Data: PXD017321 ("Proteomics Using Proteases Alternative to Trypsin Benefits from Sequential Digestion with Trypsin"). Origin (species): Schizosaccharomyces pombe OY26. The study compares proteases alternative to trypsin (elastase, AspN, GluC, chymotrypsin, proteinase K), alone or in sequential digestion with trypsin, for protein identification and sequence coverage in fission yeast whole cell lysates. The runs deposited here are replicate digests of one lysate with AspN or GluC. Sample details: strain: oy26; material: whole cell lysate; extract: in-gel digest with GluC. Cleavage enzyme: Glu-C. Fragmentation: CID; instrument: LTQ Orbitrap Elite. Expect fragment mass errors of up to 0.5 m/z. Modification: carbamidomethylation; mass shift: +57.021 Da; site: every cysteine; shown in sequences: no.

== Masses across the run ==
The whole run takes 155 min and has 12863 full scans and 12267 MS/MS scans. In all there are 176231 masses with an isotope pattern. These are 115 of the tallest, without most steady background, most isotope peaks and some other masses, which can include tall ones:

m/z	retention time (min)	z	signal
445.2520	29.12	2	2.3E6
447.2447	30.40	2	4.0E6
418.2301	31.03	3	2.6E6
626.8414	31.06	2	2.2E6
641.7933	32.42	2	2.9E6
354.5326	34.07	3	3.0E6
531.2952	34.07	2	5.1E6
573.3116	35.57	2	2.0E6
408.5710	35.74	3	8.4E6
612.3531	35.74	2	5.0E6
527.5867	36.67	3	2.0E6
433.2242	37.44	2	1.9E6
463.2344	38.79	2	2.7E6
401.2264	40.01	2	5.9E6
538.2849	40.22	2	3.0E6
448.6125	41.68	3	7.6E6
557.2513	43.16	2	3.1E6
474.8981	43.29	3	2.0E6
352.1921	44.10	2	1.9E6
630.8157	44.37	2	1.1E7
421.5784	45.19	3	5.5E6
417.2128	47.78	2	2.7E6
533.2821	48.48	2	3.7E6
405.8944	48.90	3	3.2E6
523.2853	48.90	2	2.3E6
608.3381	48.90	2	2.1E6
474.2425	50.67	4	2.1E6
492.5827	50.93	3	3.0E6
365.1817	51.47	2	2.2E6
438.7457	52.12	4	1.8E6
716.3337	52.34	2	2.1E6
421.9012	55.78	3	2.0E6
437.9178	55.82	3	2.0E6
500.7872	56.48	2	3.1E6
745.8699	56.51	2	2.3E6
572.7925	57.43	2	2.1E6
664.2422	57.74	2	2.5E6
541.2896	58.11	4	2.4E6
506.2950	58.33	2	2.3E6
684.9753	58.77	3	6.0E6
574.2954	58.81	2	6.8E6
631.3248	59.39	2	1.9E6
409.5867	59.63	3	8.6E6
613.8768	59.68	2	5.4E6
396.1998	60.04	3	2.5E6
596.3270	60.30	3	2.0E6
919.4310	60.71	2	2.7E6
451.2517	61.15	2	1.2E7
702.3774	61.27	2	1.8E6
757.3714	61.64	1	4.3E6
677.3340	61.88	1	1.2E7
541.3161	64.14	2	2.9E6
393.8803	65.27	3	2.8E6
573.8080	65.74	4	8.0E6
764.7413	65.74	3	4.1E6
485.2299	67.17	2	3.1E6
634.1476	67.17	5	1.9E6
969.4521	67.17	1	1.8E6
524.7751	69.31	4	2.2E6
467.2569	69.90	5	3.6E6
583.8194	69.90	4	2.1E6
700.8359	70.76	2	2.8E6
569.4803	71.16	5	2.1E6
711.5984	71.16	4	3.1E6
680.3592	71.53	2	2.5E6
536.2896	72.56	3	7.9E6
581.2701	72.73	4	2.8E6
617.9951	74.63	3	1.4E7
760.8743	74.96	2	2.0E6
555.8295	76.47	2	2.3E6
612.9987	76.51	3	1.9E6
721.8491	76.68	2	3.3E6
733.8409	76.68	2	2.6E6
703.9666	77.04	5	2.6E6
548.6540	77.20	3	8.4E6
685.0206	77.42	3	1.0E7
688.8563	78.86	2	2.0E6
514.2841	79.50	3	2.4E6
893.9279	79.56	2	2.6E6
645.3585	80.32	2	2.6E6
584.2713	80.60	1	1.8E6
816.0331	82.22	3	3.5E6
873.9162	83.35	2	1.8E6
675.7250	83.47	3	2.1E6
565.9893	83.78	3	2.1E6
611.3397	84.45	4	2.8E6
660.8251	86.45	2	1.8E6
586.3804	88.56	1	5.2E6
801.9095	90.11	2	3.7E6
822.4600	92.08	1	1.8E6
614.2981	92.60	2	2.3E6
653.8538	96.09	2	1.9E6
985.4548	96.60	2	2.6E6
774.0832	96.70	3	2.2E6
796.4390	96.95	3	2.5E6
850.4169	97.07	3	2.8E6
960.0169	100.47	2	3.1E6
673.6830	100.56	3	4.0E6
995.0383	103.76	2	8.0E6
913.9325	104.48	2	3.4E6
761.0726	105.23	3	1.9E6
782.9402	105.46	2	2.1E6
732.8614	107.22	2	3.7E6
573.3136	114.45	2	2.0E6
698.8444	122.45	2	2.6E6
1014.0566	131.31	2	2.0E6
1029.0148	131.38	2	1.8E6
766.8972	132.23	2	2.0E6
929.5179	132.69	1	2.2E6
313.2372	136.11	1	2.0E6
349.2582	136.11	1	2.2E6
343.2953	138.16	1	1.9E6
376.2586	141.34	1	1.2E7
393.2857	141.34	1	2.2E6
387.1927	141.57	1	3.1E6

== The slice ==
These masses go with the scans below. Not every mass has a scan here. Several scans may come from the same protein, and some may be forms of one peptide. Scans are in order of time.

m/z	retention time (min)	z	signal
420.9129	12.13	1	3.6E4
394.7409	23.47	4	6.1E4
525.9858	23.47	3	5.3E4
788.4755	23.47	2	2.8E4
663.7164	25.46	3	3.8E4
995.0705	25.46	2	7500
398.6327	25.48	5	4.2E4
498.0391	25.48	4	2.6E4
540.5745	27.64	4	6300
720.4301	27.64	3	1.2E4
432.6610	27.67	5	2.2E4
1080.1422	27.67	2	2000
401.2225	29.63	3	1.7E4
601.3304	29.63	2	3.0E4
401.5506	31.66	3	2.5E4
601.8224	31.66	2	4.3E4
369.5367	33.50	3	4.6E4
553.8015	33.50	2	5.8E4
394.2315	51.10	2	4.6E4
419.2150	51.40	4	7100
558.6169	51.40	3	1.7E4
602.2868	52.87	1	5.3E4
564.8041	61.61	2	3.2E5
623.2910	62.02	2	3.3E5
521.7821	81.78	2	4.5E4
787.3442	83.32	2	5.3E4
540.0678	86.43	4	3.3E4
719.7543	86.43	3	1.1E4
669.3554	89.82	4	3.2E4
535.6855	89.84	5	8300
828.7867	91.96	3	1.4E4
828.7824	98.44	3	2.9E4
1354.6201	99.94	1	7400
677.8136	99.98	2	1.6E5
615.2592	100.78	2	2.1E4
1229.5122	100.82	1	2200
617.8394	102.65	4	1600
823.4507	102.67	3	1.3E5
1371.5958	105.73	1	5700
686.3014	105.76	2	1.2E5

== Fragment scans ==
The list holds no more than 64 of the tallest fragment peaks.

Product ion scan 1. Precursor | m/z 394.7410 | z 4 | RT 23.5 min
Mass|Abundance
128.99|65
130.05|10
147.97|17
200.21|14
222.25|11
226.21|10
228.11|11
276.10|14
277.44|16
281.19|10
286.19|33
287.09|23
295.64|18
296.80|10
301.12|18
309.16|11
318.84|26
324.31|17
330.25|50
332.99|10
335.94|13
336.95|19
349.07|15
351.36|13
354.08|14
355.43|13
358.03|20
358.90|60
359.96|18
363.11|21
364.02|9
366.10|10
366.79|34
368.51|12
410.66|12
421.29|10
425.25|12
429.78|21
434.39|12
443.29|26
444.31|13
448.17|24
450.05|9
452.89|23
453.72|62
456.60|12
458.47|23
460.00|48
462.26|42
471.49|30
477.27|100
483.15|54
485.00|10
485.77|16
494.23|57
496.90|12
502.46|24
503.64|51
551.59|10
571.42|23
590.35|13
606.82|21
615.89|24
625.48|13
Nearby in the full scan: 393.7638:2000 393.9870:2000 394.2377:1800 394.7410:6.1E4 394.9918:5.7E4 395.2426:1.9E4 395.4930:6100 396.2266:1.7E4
Peptide: AKKDKTSVKKSVKE (high, 99%)
Source protein: Protein gar2 (gar2, P41891)
Matched peaks:
y1 147.97
b2 200.21
y2 276.10
b5^2 286.19
b6^2 336.95
b8^2 429.78
b4 443.29
y8^2 452.89
y12^3 460.00
y4 462.26
b13^3 477.27
b9^2 494.23
y9^2 503.64
b5 571.42
y5 590.35

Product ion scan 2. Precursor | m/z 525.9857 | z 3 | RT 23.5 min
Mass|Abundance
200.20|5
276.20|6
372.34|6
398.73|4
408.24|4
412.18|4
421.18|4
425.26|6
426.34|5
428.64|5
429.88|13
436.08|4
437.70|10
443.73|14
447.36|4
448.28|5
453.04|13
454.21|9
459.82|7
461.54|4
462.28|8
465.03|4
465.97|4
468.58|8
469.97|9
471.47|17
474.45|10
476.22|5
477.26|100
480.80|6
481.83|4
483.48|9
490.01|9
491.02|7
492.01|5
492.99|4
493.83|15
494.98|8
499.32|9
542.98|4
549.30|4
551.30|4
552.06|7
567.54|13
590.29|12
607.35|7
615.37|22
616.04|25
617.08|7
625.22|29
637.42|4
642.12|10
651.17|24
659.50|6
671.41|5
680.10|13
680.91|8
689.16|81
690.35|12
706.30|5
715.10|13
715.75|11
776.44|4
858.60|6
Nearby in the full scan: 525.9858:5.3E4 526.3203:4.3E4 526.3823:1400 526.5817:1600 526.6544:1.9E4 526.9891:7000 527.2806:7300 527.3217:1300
Same neutral mass as scan 1, at another charge and at about the same time. The peaks in common include scan 1's b2, b8^2, b9^2, b13^3, y2, y4, y5 and y8^2.
Peptide: AKKDKTSVKKSVKE (high, 99%)
Source protein: Protein gar2 (gar2, P41891)
Matched peaks:
b2 200.20
y2 276.20
b4-H2O 425.26
b8^2 429.88
y8^2 453.04
y4 462.28
b13^3 477.26
b9^2 493.83
y10^2 567.54
y5 590.29
y11-H2O^2 616.04
y11^2 625.22
b12-H2O^2 642.12
b12^2 651.17
y12-H2O^2 680.10
y12^2 689.16
b13^2 715.10
b8 858.60

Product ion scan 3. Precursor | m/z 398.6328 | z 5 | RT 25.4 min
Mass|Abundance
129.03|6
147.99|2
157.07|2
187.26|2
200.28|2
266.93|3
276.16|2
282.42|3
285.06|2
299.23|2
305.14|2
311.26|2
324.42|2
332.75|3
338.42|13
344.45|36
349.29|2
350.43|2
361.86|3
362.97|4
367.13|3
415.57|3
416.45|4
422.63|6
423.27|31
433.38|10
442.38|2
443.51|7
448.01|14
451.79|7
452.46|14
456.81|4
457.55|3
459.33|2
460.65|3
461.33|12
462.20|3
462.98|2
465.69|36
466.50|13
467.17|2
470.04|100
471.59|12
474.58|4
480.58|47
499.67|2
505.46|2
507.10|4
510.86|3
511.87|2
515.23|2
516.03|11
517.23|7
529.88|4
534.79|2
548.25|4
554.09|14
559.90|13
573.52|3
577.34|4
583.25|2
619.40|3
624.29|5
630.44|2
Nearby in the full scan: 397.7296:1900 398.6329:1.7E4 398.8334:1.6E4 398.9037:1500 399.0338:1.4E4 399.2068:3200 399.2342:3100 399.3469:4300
Peptide: IAKQSSKTDVSPKKSKKE (high, 99%)
Source protein: Protein gar2 (gar2, P41891)
Matched peaks:
y1 147.99
y2 276.16
y9-H2O^3 338.42
y9^3 344.45
b9^2 480.58
y9^2 516.03
y15^3 559.90
y5 619.40

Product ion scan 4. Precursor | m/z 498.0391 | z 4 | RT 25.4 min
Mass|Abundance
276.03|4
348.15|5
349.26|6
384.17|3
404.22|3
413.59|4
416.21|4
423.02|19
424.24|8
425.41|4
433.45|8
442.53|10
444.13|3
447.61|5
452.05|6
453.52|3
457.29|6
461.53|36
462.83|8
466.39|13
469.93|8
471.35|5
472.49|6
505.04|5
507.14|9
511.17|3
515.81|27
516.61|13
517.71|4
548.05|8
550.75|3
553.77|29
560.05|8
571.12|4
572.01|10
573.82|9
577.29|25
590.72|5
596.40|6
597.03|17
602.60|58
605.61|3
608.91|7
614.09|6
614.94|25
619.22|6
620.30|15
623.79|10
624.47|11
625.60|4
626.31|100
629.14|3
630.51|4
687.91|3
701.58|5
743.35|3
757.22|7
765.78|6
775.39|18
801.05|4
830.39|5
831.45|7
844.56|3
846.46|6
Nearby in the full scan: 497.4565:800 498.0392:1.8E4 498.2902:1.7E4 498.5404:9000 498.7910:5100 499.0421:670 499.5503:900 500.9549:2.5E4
Peptide: IAKQSSKTDVSPKKSKKE (high, 99%)
Source protein: Protein gar2 (gar2, P41891)
Matched peaks:
y3 404.22
b8^2 or y7^2 423.02
y8^2 466.39
y9^2 515.81
b16^3 572.01
y16^3 602.60
b17^3 or y11-H2O^2 614.94
y11^2 623.79
y17^3 626.31
b7 743.35
y14^2 775.39

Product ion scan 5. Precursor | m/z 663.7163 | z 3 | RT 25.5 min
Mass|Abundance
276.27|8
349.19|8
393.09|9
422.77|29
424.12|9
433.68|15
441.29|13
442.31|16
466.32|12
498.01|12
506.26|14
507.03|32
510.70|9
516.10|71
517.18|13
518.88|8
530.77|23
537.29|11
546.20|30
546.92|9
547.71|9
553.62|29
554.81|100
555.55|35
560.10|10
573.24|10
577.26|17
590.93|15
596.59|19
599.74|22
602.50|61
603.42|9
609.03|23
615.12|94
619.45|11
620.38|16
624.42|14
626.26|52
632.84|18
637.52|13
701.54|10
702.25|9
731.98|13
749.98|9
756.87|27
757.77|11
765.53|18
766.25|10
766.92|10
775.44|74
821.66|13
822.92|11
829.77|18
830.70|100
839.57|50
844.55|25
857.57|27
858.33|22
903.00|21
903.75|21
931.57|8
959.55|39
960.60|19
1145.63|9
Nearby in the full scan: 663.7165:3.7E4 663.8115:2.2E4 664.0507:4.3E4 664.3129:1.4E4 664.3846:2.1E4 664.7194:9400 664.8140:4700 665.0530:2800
Same neutral mass as scan 4, in a different charge state and at about the same time. The peaks in common include scan 4's y8^2, y9^2, y16^3 and y17^3.
Peptide: IAKQSSKTDVSPKKSKKE (high, 99%)
Source protein: Protein gar2 (gar2, P41891)
Matched peaks:
y2 276.27
b8^2 or y7^2 422.77
b4 441.29
y8^2 466.32
y9-H2O^2 507.03
y9^2 516.10
b11^2 or y10^2 573.24
y16^3 602.50
y5 619.45
y17^3 626.26
b14^2 749.98
y7 or b8 844.55
b16^2 857.57
y16^2 903.00
y8 931.57
b9 959.55
b9 isotope 960.60
y10 or b11 1145.63

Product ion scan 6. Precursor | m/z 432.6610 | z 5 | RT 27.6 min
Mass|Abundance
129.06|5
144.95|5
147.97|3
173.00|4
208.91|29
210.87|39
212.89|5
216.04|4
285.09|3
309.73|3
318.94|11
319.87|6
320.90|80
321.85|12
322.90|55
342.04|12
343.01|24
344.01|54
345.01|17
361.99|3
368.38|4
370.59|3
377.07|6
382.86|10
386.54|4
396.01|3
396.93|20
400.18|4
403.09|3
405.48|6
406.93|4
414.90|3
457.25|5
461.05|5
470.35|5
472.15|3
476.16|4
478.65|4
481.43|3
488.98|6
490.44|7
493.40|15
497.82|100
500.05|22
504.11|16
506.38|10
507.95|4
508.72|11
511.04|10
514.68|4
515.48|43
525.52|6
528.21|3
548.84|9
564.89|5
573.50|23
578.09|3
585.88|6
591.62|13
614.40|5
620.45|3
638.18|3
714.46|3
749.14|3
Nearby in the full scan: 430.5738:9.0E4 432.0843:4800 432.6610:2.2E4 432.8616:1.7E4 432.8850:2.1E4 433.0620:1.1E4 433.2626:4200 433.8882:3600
Peptide: TASKKGAIEKPSKSKKITKE (high, 99%)
Source protein: Protein gar2 (gar2, P41891)
Matched peaks:
b7^2 322.90
y10^3 382.86
y4 490.44
y13^3 506.38
b10^2 507.95
y15^3 548.84
b6 or y10^2 573.50

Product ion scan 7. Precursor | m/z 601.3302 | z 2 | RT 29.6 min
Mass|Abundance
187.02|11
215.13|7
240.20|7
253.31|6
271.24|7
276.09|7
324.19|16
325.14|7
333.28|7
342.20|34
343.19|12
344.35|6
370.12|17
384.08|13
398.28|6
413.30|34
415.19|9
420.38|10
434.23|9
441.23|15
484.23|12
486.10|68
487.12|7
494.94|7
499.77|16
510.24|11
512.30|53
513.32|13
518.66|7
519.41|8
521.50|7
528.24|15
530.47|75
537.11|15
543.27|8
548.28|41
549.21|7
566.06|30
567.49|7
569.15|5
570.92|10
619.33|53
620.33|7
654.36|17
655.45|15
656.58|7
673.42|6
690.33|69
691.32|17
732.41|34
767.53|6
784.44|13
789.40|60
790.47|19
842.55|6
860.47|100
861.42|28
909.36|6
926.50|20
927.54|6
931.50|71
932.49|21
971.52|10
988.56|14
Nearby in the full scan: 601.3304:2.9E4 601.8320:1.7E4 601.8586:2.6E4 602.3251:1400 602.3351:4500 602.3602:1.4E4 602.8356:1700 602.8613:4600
Peptide: AAKAAVAANGTKE (high, 99%)
Source protein: Protein gar2 (gar2, P41891)
Matched peaks:
b3-H2O 253.31
b3 271.24
y2 276.09
b4-H2O 324.19
b4 342.20
b5 413.30
y4 434.23
b6 512.30
b6 isotope 513.32
y11^2 530.47
y5 548.28
y5 isotope 549.21
y12^2 566.06
y6 619.33
y6 isotope 620.33
b8 654.36
y7 690.33
y7 isotope 691.32
y8 789.40
y8 isotope 790.47
y9-H2O 842.55
y9 860.47
y9 isotope 861.42
b11 926.50
b11 isotope 927.54
y10 931.50
y10 isotope 932.49

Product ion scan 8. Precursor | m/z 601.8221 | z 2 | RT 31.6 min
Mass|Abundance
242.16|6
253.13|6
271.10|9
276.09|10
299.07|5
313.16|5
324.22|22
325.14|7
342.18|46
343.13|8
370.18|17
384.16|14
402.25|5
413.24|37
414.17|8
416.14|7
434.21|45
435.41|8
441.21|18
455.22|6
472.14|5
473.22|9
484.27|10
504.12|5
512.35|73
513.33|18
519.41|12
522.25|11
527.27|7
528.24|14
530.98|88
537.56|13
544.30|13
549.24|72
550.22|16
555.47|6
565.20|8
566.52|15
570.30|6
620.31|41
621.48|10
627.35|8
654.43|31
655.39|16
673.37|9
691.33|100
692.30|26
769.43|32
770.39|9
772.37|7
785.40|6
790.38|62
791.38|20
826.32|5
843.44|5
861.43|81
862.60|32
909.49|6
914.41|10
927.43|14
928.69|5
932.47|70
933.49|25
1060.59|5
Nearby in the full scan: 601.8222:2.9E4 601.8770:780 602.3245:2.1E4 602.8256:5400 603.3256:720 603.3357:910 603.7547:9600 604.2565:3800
Against scan 7, the neutral mass is about 0.98 Da heavier. Recurring here: scan 7's b3, b4, b5, b6, b8, y2, y4 and y12^2.
Peptide: AAKAAVAAN(deam)GTKE (high, 99%)
Source protein: Protein gar2 (gar2, P41891)
Matched peaks:
b3-H2O 253.13
b3 271.10
y2 276.09
b4-H2O 324.22
b4 342.18
b5 413.24
b5 isotope 414.17
y4-H2O 416.14
y4 434.21
y4 isotope 435.41
b6 512.35
b6 isotope 513.33
y11^2 530.98
y5 549.24
y5 isotope 550.22
y12^2 566.52
y6 620.31
y6 isotope 621.48
b8 654.43
b8 isotope 655.39
y7-H2O 673.37
y7 691.33
y7 isotope 692.30
b9 769.43
b9 isotope 770.39
y8-H2O 772.37
y8 790.38
y8 isotope 791.38
b10 826.32
y9-H2O 843.44
y9 861.43
y9 isotope 862.60
b11-H2O 909.49
y10-H2O 914.41
b11 927.43
y10 932.47
y10 isotope 933.49
y11 1060.59

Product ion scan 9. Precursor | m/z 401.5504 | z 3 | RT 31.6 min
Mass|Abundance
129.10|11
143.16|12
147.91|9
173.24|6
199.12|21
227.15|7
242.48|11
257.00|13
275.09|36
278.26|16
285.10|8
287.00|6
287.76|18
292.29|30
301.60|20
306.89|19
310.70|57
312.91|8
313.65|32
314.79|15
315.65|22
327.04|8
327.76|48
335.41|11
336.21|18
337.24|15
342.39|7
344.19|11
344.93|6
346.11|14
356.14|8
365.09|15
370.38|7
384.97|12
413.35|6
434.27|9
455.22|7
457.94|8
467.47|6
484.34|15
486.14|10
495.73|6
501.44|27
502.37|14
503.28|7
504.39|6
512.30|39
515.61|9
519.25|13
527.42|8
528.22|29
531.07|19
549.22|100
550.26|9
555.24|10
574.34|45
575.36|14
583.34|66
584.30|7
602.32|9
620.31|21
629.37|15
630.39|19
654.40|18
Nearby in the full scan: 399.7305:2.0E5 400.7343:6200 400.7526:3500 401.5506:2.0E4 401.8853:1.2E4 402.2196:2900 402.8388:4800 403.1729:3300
The same neutral mass as scan 8, in a different charge state and at about the same time. Recurring here: that scan's b5, b6, b8, y4, y5 and y6.
Peptide: AAKAAVAAN(deam)GTKE (high, 98%)
Source protein: Protein gar2 (gar2, P41891)
Matched peaks:
b2 143.16
y1 147.91
y5^2 275.09
b7^2 292.29
y6^2 310.70
b8^2 327.76
y7^2 346.11
b5 413.35
y4 434.27
b11-H2O^2 455.22
b6 512.30
b12^2 528.22
y5 549.22
y5 isotope 550.26
b7 583.34
b7 isotope 584.30
y6 620.31
b8 654.40

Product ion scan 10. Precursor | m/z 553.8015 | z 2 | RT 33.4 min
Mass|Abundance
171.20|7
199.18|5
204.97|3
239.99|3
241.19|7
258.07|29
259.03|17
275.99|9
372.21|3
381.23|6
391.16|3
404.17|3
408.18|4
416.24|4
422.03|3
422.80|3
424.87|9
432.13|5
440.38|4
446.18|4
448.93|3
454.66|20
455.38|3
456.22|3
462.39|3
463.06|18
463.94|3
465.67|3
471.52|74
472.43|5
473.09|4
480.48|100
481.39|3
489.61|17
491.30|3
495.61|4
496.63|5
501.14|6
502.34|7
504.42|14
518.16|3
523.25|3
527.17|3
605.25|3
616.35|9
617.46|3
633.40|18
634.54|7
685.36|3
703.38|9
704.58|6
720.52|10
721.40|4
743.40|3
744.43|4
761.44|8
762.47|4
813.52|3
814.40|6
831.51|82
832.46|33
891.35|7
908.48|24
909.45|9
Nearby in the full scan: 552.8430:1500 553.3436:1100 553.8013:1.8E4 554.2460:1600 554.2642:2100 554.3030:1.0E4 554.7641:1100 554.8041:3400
Peptide: VVFRNSKQE (high, 99%)
Source protein: 2-isopropylmalate synthase (leu3, O59736)
Matched peaks:
a2 171.20
b2 199.18
y2-H2O 258.07
y2 275.99
y6^2 381.23
y3 404.17
y7^2 454.66
b8-H2O^2 471.52
b8^2 480.48
y4 491.30
b4 502.34
y8^2 504.42
y5 605.25
b5 616.35
b5 isotope 617.46
b6-H2O 685.36
b6 703.38
y6-H2O 743.40
y6-NH3 744.43
y6 761.44
y6 isotope 762.47
b7-H2O 813.52
b7-NH3 814.40
b7 831.51
b7 isotope 832.46
y7 908.48
y7 isotope 909.45

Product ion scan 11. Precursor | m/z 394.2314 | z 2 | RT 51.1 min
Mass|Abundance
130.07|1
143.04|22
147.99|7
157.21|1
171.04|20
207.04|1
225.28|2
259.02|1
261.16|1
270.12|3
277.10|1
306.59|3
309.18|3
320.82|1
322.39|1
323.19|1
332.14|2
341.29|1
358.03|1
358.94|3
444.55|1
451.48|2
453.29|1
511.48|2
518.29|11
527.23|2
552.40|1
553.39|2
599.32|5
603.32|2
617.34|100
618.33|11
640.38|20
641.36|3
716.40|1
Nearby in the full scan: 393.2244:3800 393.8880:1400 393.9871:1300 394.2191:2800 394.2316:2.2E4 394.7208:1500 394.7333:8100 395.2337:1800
Peptide: AVVKIEE (fairly high, 95%)
Source protein: Protein gar2 (gar2, P41891)
Matched peaks:
a2 143.04
y1 147.99
b2 171.04
b3 270.12
y5^2 309.18
y6^2 358.94
b5 511.48
y4 518.29
y5-H2O 599.32
y5 617.34
y5 isotope 618.33
b6 640.38
b6 isotope 641.36

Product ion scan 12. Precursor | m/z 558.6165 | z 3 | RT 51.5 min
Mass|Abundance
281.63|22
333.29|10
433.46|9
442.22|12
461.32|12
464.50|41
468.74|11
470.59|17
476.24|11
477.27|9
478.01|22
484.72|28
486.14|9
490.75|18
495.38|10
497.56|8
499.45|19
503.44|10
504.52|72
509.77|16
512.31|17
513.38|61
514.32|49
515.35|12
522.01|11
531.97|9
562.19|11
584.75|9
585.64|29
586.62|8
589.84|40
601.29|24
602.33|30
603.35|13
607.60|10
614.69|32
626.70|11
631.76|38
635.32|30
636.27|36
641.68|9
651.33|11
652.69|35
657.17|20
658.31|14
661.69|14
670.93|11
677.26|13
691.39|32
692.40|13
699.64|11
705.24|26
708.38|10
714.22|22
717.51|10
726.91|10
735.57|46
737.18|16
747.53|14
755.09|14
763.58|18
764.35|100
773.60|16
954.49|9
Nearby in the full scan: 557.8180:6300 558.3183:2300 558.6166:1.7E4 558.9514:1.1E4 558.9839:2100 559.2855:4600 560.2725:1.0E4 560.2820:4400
Peptide: FGSIVKDYSDTKGKE (high, 99%)
Source protein: 2-isopropylmalate synthase (leu3, O59736)
Matched peaks:
y3 333.29
y4 461.32
y8^2 464.50
b9^2 499.45
b5 504.52
y14^3 or b14^3 509.77
y9^2 522.01
y5 562.19
b11^2 607.60
y11^2 635.32
y6 677.26
y13^2 735.57
b7 747.53

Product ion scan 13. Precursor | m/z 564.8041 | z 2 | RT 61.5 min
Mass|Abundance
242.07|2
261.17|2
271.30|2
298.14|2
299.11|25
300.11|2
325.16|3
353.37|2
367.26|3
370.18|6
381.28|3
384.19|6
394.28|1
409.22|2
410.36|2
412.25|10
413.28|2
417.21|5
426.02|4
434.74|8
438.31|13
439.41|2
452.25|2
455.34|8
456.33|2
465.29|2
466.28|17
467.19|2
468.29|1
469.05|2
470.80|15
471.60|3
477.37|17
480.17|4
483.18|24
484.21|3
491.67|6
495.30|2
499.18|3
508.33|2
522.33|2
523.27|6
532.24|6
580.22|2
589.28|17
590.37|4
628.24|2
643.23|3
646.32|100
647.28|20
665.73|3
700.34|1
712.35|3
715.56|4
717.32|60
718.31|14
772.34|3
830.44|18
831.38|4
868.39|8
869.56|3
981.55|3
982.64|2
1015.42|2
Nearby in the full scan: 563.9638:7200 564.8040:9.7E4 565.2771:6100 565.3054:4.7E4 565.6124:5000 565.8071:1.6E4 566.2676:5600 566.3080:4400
Peptide: LGQLAGGDRIE (high, 99%)
Source protein: 2-isopropylmalate synthase (leu3, O59736)
Matched peaks:
b3 299.11
a4 384.19
b4 412.25
b4 isotope 413.28
y3 417.21
b9^2 434.74
a5 455.34
b5-H2O 465.29
b5-NH3 466.28
b5-NH3 isotope 467.19
y9-H2O^2 470.80
b5 483.18
b5 isotope 484.21
b6-NH3 523.27
y4 532.24
y5 589.28
y5 isotope 590.37
y6 646.32
y6 isotope 647.28
b8 712.35
y7 717.32
y7 isotope 718.31
y8 830.44
y8 isotope 831.38
b9 868.39
b9 isotope 869.56
b10 981.55
b10 isotope 982.64
y10 1015.42

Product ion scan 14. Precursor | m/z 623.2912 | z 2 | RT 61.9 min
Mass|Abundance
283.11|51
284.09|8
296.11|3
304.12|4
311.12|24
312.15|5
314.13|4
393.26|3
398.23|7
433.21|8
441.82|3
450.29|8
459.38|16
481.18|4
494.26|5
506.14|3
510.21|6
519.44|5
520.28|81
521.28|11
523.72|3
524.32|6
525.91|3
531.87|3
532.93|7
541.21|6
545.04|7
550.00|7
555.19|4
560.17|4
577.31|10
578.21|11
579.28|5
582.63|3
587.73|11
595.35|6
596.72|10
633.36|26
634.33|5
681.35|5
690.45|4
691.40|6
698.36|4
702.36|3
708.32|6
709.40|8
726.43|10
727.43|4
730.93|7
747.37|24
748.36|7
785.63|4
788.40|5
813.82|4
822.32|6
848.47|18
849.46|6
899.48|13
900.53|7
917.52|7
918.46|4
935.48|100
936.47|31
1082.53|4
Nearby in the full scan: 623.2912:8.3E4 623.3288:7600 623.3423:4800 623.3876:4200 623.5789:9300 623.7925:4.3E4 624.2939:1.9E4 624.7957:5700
Peptide: YFSTNISERE (high, 99%)
Source protein: 2-isopropylmalate synthase (leu3, O59736)
Matched peaks:
a2 283.11
y2 304.12
b2 311.12
b3 398.23
y3 433.21
y8-H2O^2 459.38
b4-H2O 481.18
y4 520.28
y4 isotope 521.28
b5-H2O 595.35
y5 633.36
y5 isotope 634.33
a6 698.36
b6-H2O 708.32
b6-NH3 709.40
b6 726.43
b6 isotope 727.43
y6 747.37
y6 isotope 748.36
y7 848.47
y7 isotope 849.46
y8-H2O 917.52
y8 935.48
y8 isotope 936.47
y9 1082.53

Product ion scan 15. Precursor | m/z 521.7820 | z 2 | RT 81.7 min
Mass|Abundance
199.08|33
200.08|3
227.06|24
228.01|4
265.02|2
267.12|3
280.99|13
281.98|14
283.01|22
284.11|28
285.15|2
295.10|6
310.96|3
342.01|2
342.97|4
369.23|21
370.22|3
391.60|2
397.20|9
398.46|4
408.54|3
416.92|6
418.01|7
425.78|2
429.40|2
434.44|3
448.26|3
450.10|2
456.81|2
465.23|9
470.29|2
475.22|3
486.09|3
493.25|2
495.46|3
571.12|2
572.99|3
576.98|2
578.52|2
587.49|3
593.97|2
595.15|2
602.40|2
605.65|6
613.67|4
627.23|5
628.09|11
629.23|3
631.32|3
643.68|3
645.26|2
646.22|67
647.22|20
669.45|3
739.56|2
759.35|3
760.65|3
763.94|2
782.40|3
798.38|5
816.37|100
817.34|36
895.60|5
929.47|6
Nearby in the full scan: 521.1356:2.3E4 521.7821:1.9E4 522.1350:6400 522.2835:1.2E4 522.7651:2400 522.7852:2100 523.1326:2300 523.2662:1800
Peptide: LLGLPHTYE (high, 99%)
Source protein: Pentafunctional AROM polypeptide (aro1, Q9P7R0)
Matched peaks:
a2 199.08
b2 227.06
b3 284.11
a4 369.23
b4 397.20
y8^2 465.23
b6 631.32
y5 646.22
y5 isotope 647.22
y6 759.35
y7-H2O 798.38
y7 816.37
y7 isotope 817.34
b8 895.60
y8 929.47

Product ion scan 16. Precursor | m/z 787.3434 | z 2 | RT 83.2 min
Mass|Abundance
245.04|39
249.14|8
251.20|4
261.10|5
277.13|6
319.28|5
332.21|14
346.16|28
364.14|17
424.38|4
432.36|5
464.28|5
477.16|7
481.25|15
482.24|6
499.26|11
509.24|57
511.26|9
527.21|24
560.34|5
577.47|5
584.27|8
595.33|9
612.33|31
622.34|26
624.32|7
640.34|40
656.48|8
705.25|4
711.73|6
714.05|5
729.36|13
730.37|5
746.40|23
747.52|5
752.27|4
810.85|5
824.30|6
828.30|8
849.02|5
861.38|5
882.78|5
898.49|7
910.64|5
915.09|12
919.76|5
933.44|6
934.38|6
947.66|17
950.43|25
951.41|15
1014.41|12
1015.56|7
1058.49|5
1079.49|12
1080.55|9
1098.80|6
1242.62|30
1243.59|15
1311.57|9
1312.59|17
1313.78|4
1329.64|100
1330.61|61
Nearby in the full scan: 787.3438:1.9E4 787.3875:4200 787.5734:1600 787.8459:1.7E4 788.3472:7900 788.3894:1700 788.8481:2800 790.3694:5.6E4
Peptide: SKETNWGFEYSPE (high, 99%)
Source protein: 2-isopropylmalate synthase (leu3, O59736)
Matched peaks:
y2 245.04
y3 332.21
y4-H2O 477.16
b5 560.34
y5 624.32
b6-NH3 729.36
b6-NH3 isotope 730.37
b6 746.40
b6 isotope 747.52
y7 828.30
b8-NH3 933.44
b8 950.43
b8 isotope 951.41
y8 1014.41
y8 isotope 1015.56
b9 1079.49
b9 isotope 1080.55
b10 1242.62
b10 isotope 1243.59
b11-H2O 1311.57
b11-NH3 1312.59
b11-NH3 isotope 1313.78
b11 1329.64
b11 isotope 1330.61

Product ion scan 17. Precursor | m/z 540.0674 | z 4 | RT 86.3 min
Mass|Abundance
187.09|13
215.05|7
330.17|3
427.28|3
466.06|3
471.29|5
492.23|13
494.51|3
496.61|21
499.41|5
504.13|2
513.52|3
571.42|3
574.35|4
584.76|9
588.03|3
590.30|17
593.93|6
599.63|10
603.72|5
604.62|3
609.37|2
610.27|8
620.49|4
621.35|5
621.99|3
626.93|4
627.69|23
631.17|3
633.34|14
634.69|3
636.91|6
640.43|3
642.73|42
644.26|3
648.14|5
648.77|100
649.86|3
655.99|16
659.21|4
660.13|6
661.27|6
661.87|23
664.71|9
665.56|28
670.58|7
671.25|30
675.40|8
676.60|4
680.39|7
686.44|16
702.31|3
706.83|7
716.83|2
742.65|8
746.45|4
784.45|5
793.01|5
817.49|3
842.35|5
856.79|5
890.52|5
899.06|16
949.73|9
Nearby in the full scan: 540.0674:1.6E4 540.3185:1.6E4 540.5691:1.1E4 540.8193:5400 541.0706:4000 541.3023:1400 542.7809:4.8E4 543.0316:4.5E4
Peptide: TLDLAIKGSKIVTAATKNALE (high, 99%)
Source protein: 2-isopropylmalate synthase (leu3, O59736)
Matched peaks:
a2 187.09
b2 215.05
b3 330.17
y5 574.35
b12^2 620.49
b19^3 633.34
y19-H2O^3 or y19-NH3^3 642.73
y19^3 648.77
b13-H2O^2 661.87
b13^2 671.25
y6 675.40
y6 isotope 676.60
y20^3 686.44
y7 746.45
y8 817.49

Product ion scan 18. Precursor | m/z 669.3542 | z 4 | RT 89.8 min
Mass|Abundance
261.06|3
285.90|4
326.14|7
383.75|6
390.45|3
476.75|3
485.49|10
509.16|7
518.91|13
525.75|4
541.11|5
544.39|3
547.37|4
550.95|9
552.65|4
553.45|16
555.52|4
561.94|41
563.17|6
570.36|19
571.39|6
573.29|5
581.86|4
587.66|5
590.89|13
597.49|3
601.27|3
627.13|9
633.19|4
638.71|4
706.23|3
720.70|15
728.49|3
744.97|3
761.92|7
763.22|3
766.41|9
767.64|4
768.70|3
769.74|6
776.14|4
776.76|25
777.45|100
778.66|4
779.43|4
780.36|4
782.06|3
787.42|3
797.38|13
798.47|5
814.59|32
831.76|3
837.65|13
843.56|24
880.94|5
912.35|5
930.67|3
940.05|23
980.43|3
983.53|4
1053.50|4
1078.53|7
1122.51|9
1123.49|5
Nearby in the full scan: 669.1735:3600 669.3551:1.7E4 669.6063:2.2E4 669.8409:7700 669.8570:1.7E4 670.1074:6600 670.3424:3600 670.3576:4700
Peptide: RKAVDPVWKVPYLPLDPHDVNSE (high, 99%)
Source protein: 2-isopropylmalate synthase (leu3, O59736)
Matched peaks:
b7^2 383.75
b8^2 476.75
b14^3 550.95
y10^2 561.94
b5 570.36
b5 isotope 571.39
b12^2 720.70
b7 766.41
b13^2 777.45
y7-NH3 780.36
y7 797.38
y7 isotope 798.47
b21^3 814.59
y8 912.35
y10 1122.51
y10 isotope 1123.49

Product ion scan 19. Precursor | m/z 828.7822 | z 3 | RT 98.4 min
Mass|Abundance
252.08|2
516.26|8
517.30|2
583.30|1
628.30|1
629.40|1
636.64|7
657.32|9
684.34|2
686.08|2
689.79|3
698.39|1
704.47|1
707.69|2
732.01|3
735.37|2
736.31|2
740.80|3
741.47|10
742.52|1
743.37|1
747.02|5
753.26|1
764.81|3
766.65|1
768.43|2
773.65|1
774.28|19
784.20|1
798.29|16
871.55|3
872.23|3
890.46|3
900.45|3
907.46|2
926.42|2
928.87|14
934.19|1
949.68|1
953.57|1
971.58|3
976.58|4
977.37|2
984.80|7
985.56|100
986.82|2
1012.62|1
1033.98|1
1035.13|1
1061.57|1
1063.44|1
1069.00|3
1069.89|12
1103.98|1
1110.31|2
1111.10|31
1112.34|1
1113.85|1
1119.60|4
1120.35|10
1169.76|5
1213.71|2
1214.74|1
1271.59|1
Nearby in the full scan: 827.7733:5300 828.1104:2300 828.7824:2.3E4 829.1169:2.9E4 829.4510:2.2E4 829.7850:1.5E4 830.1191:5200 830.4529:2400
Peptide: AVKGM(ox)WKPSAAQPIIFNLPATVE (high, 98%)
Source protein: 2-isopropylmalate synthase (leu3, O59736)
Matched peaks:
b5^2 252.08
y5 516.26
y5 isotope 517.30
b12^2 636.64
b18^3 657.32
b14^2 741.47
b21^3 747.02
b15^2 798.29
b16^2 871.55
y8 890.46
b17^2 928.87
b20^2 1069.00
b21-H2O^2 or b21-NH3^2 1111.10
b21^2 1119.60

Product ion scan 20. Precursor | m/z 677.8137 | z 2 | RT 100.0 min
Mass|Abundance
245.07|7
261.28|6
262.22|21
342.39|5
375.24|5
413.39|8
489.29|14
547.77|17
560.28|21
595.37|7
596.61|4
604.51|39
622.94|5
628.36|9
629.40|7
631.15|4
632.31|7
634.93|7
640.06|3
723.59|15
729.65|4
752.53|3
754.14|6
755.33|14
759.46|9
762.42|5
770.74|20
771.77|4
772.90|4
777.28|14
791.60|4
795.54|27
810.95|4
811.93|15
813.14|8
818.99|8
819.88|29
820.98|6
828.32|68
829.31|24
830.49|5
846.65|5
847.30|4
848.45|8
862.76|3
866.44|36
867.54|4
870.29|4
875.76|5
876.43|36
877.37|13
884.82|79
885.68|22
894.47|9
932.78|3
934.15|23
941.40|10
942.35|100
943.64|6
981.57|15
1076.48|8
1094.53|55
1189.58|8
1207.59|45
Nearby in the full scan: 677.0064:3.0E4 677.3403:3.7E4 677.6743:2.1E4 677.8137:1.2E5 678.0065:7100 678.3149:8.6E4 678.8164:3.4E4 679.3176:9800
Peptide: MSTPNTYADLIE (high, 99%)
Source protein: 2-isopropylmalate synthase (leu3, O59736)
Matched peaks:
y2 261.28
y4 489.29
y5 560.28
b6 632.31
y6 723.59
b7-H2O 777.28
b8-H2O 848.45
b8 866.44
b8 isotope 867.54
b9 981.57
b10-H2O 1076.48
b10 1094.53
b11-H2O 1189.58
b11 1207.59

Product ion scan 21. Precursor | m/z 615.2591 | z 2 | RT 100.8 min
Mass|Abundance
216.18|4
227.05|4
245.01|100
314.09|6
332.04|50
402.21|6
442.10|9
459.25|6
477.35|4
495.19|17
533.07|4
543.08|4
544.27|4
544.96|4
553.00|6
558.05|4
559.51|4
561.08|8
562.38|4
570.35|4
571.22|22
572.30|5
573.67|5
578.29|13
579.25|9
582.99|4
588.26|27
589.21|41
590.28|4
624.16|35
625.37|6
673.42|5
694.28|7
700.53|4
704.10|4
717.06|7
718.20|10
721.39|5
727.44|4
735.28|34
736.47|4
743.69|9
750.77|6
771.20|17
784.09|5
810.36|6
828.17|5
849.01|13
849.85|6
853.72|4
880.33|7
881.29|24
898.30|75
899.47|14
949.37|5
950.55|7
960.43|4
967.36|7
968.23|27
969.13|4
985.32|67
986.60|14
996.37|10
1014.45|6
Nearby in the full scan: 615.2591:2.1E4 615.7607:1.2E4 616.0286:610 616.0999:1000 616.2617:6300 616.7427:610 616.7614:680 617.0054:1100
Against scan 16, the neutral mass is about 344.17 Da lighter. The peaks in common include scan 16's y2, y3, y5, y7 and y8. Moved by the same mass: that scan's b6 to 402.21 (b3 here), b9 to 735.28 (b6 here), b10 to 898.30 (b7 here), b11 to 985.32 (b8 here).
Peptide: TNWGFEYSPE (high, 99%)
Source protein: 2-isopropylmalate synthase (leu3, O59736)
Matched peaks:
y2-H2O 227.05
y2 245.01
y3-H2O 314.09
y3 332.04
b3 402.21
b4-NH3 442.10
b4 459.25
y4 495.19
b5-H2O 588.26
y5 624.16
b6-NH3 718.20
b6 735.28
b6 isotope 736.47
y6 771.20
y7 828.17
b7-H2O 880.33
b7-NH3 881.29
b7 898.30
b7 isotope 899.47
b8-H2O 967.36
b8-NH3 968.23
b8-NH3 isotope 969.13
b8 985.32
y8-H2O 996.37
y8 1014.45

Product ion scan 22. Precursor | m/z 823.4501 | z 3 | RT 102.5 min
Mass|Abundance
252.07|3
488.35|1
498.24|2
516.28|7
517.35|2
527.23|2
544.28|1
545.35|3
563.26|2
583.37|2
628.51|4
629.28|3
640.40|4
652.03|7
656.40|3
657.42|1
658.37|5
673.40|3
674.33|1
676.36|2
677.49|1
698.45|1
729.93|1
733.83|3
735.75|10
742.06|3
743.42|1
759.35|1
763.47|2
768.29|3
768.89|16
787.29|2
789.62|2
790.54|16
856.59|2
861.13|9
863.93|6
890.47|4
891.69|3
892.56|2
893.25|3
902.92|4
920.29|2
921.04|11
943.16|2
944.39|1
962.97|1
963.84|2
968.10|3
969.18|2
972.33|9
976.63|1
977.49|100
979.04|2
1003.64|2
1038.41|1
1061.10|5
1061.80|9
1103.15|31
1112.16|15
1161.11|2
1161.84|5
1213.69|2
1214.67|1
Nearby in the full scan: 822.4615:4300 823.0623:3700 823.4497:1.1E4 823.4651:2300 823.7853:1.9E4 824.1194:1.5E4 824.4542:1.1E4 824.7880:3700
Against scan 19, the neutral mass is about 16.00 Da lighter. Recurring here: scan 19's y5 and y8. Shifted by that mass, divided by the ion's charge: that scan's b12^2 to 628.51, b20^2 to 1061.10.
Peptide: AVKGMWKPSAAQPIIFNLPATVE (fairly high, 90%)
Source protein: 2-isopropylmalate synthase (leu3, O59736)
Matched peaks:
y5 516.28
y5 isotope 517.35
b12^2 628.51
b6-NH3 656.40
b6 673.40
b6 isotope 674.33
b21-H2O^3 or b21-NH3^3 735.75
b22-NH3^3 or b22-H2O^3 768.89
y8 890.47
b18-H2O^2 968.10
b18^2 977.49
b20^2 1061.10

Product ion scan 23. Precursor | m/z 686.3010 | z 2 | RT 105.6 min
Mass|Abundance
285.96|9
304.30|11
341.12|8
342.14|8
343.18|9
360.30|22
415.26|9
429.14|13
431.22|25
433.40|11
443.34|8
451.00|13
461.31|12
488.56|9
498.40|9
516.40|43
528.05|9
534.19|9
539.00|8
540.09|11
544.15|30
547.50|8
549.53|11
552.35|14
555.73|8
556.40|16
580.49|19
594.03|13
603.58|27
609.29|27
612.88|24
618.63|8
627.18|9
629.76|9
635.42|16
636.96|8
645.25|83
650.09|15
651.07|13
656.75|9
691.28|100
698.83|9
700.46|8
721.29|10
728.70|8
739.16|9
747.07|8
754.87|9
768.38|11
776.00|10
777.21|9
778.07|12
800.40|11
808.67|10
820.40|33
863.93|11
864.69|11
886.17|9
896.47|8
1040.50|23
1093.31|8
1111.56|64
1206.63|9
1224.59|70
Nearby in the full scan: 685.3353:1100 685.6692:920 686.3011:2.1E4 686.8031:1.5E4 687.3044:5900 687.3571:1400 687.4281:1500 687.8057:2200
Peptide: TFSDTEPDFALE (high, 99%)
Source protein: 2-isopropylmalate synthase (leu3, O59736)
Matched peaks:
b4 451.00
b5-H2O 534.19
b5 552.35
y6 691.28
y7 820.40
b9 1040.50
b10-H2O 1093.31
b10 1111.56
b11-H2O 1206.63
b11 1224.59

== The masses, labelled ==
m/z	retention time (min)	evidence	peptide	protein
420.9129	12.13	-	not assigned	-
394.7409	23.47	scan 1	AKKDKTSVKKSVKE	gar2
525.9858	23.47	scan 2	AKKDKTSVKKSVKE	gar2
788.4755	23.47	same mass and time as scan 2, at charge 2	AKKDKTSVKKSVKE	gar2
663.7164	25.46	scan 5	IAKQSSKTDVSPKKSKKE	gar2
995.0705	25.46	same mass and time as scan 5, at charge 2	IAKQSSKTDVSPKKSKKE	gar2
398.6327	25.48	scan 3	IAKQSSKTDVSPKKSKKE	gar2
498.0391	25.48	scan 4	IAKQSSKTDVSPKKSKKE	gar2
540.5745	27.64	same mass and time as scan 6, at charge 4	TASKKGAIEKPSKSKKITKE	gar2
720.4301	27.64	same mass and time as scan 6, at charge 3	TASKKGAIEKPSKSKKITKE	gar2
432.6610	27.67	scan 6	TASKKGAIEKPSKSKKITKE	gar2
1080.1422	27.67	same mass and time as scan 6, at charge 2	TASKKGAIEKPSKSKKITKE	gar2
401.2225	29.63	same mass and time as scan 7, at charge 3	AAKAAVAANGTKE	gar2
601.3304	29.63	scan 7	AAKAAVAANGTKE	gar2
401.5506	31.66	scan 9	AAKAAVAAN(deam)GTKE	gar2
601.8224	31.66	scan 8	AAKAAVAAN(deam)GTKE	gar2
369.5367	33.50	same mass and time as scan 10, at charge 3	VVFRNSKQE	leu3
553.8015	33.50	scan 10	VVFRNSKQE	leu3
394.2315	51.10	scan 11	AVVKIEE	gar2
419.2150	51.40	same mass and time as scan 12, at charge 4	FGSIVKDYSDTKGKE	leu3
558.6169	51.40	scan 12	FGSIVKDYSDTKGKE	leu3
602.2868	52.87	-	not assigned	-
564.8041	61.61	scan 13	LGQLAGGDRIE	leu3
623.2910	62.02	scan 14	YFSTNISERE	leu3
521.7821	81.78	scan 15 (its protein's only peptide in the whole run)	LLGLPHTYE	aro1 (rests on one peptide)
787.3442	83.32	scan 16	SKETNWGFEYSPE	leu3
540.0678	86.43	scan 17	TLDLAIKGSKIVTAATKNALE	leu3
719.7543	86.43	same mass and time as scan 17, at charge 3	TLDLAIKGSKIVTAATKNALE	leu3
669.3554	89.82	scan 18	RKAVDPVWKVPYLPLDPHDVNSE	leu3
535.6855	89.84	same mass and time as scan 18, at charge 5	RKAVDPVWKVPYLPLDPHDVNSE	leu3
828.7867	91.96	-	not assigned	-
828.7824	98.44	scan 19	AVKGM(ox)WKPSAAQPIIFNLPATVE	leu3
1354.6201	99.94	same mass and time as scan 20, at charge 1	MSTPNTYADLIE	leu3
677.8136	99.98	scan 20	MSTPNTYADLIE	leu3
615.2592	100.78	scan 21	TNWGFEYSPE	leu3
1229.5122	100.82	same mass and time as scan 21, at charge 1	TNWGFEYSPE	leu3
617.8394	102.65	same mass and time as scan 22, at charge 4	AVKGMWKPSAAQPIIFNLPATVE	leu3
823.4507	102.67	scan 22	AVKGMWKPSAAQPIIFNLPATVE	leu3
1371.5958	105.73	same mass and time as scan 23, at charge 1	TFSDTEPDFALE	leu3
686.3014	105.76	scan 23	TFSDTEPDFALE	leu3

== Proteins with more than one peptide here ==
- Scans 1, 2, 3, 4, 5, 6, 7, 8, 9 and 11: 5 peptides of Protein gar2 (gar2, P41891). These scans cover residues 2-35, 40-57, 152-158 and 316-328 of its 500 residues.
- Scans 10, 12, 13, 14, 16, 17, 18, 19, 20, 21, 22 and 23: 11 peptides of 2-isopropylmalate synthase (leu3, O59736). These scans cover residues 153-207, 211-255, 276-286, 370-392 and 428-442 of its 584 residues.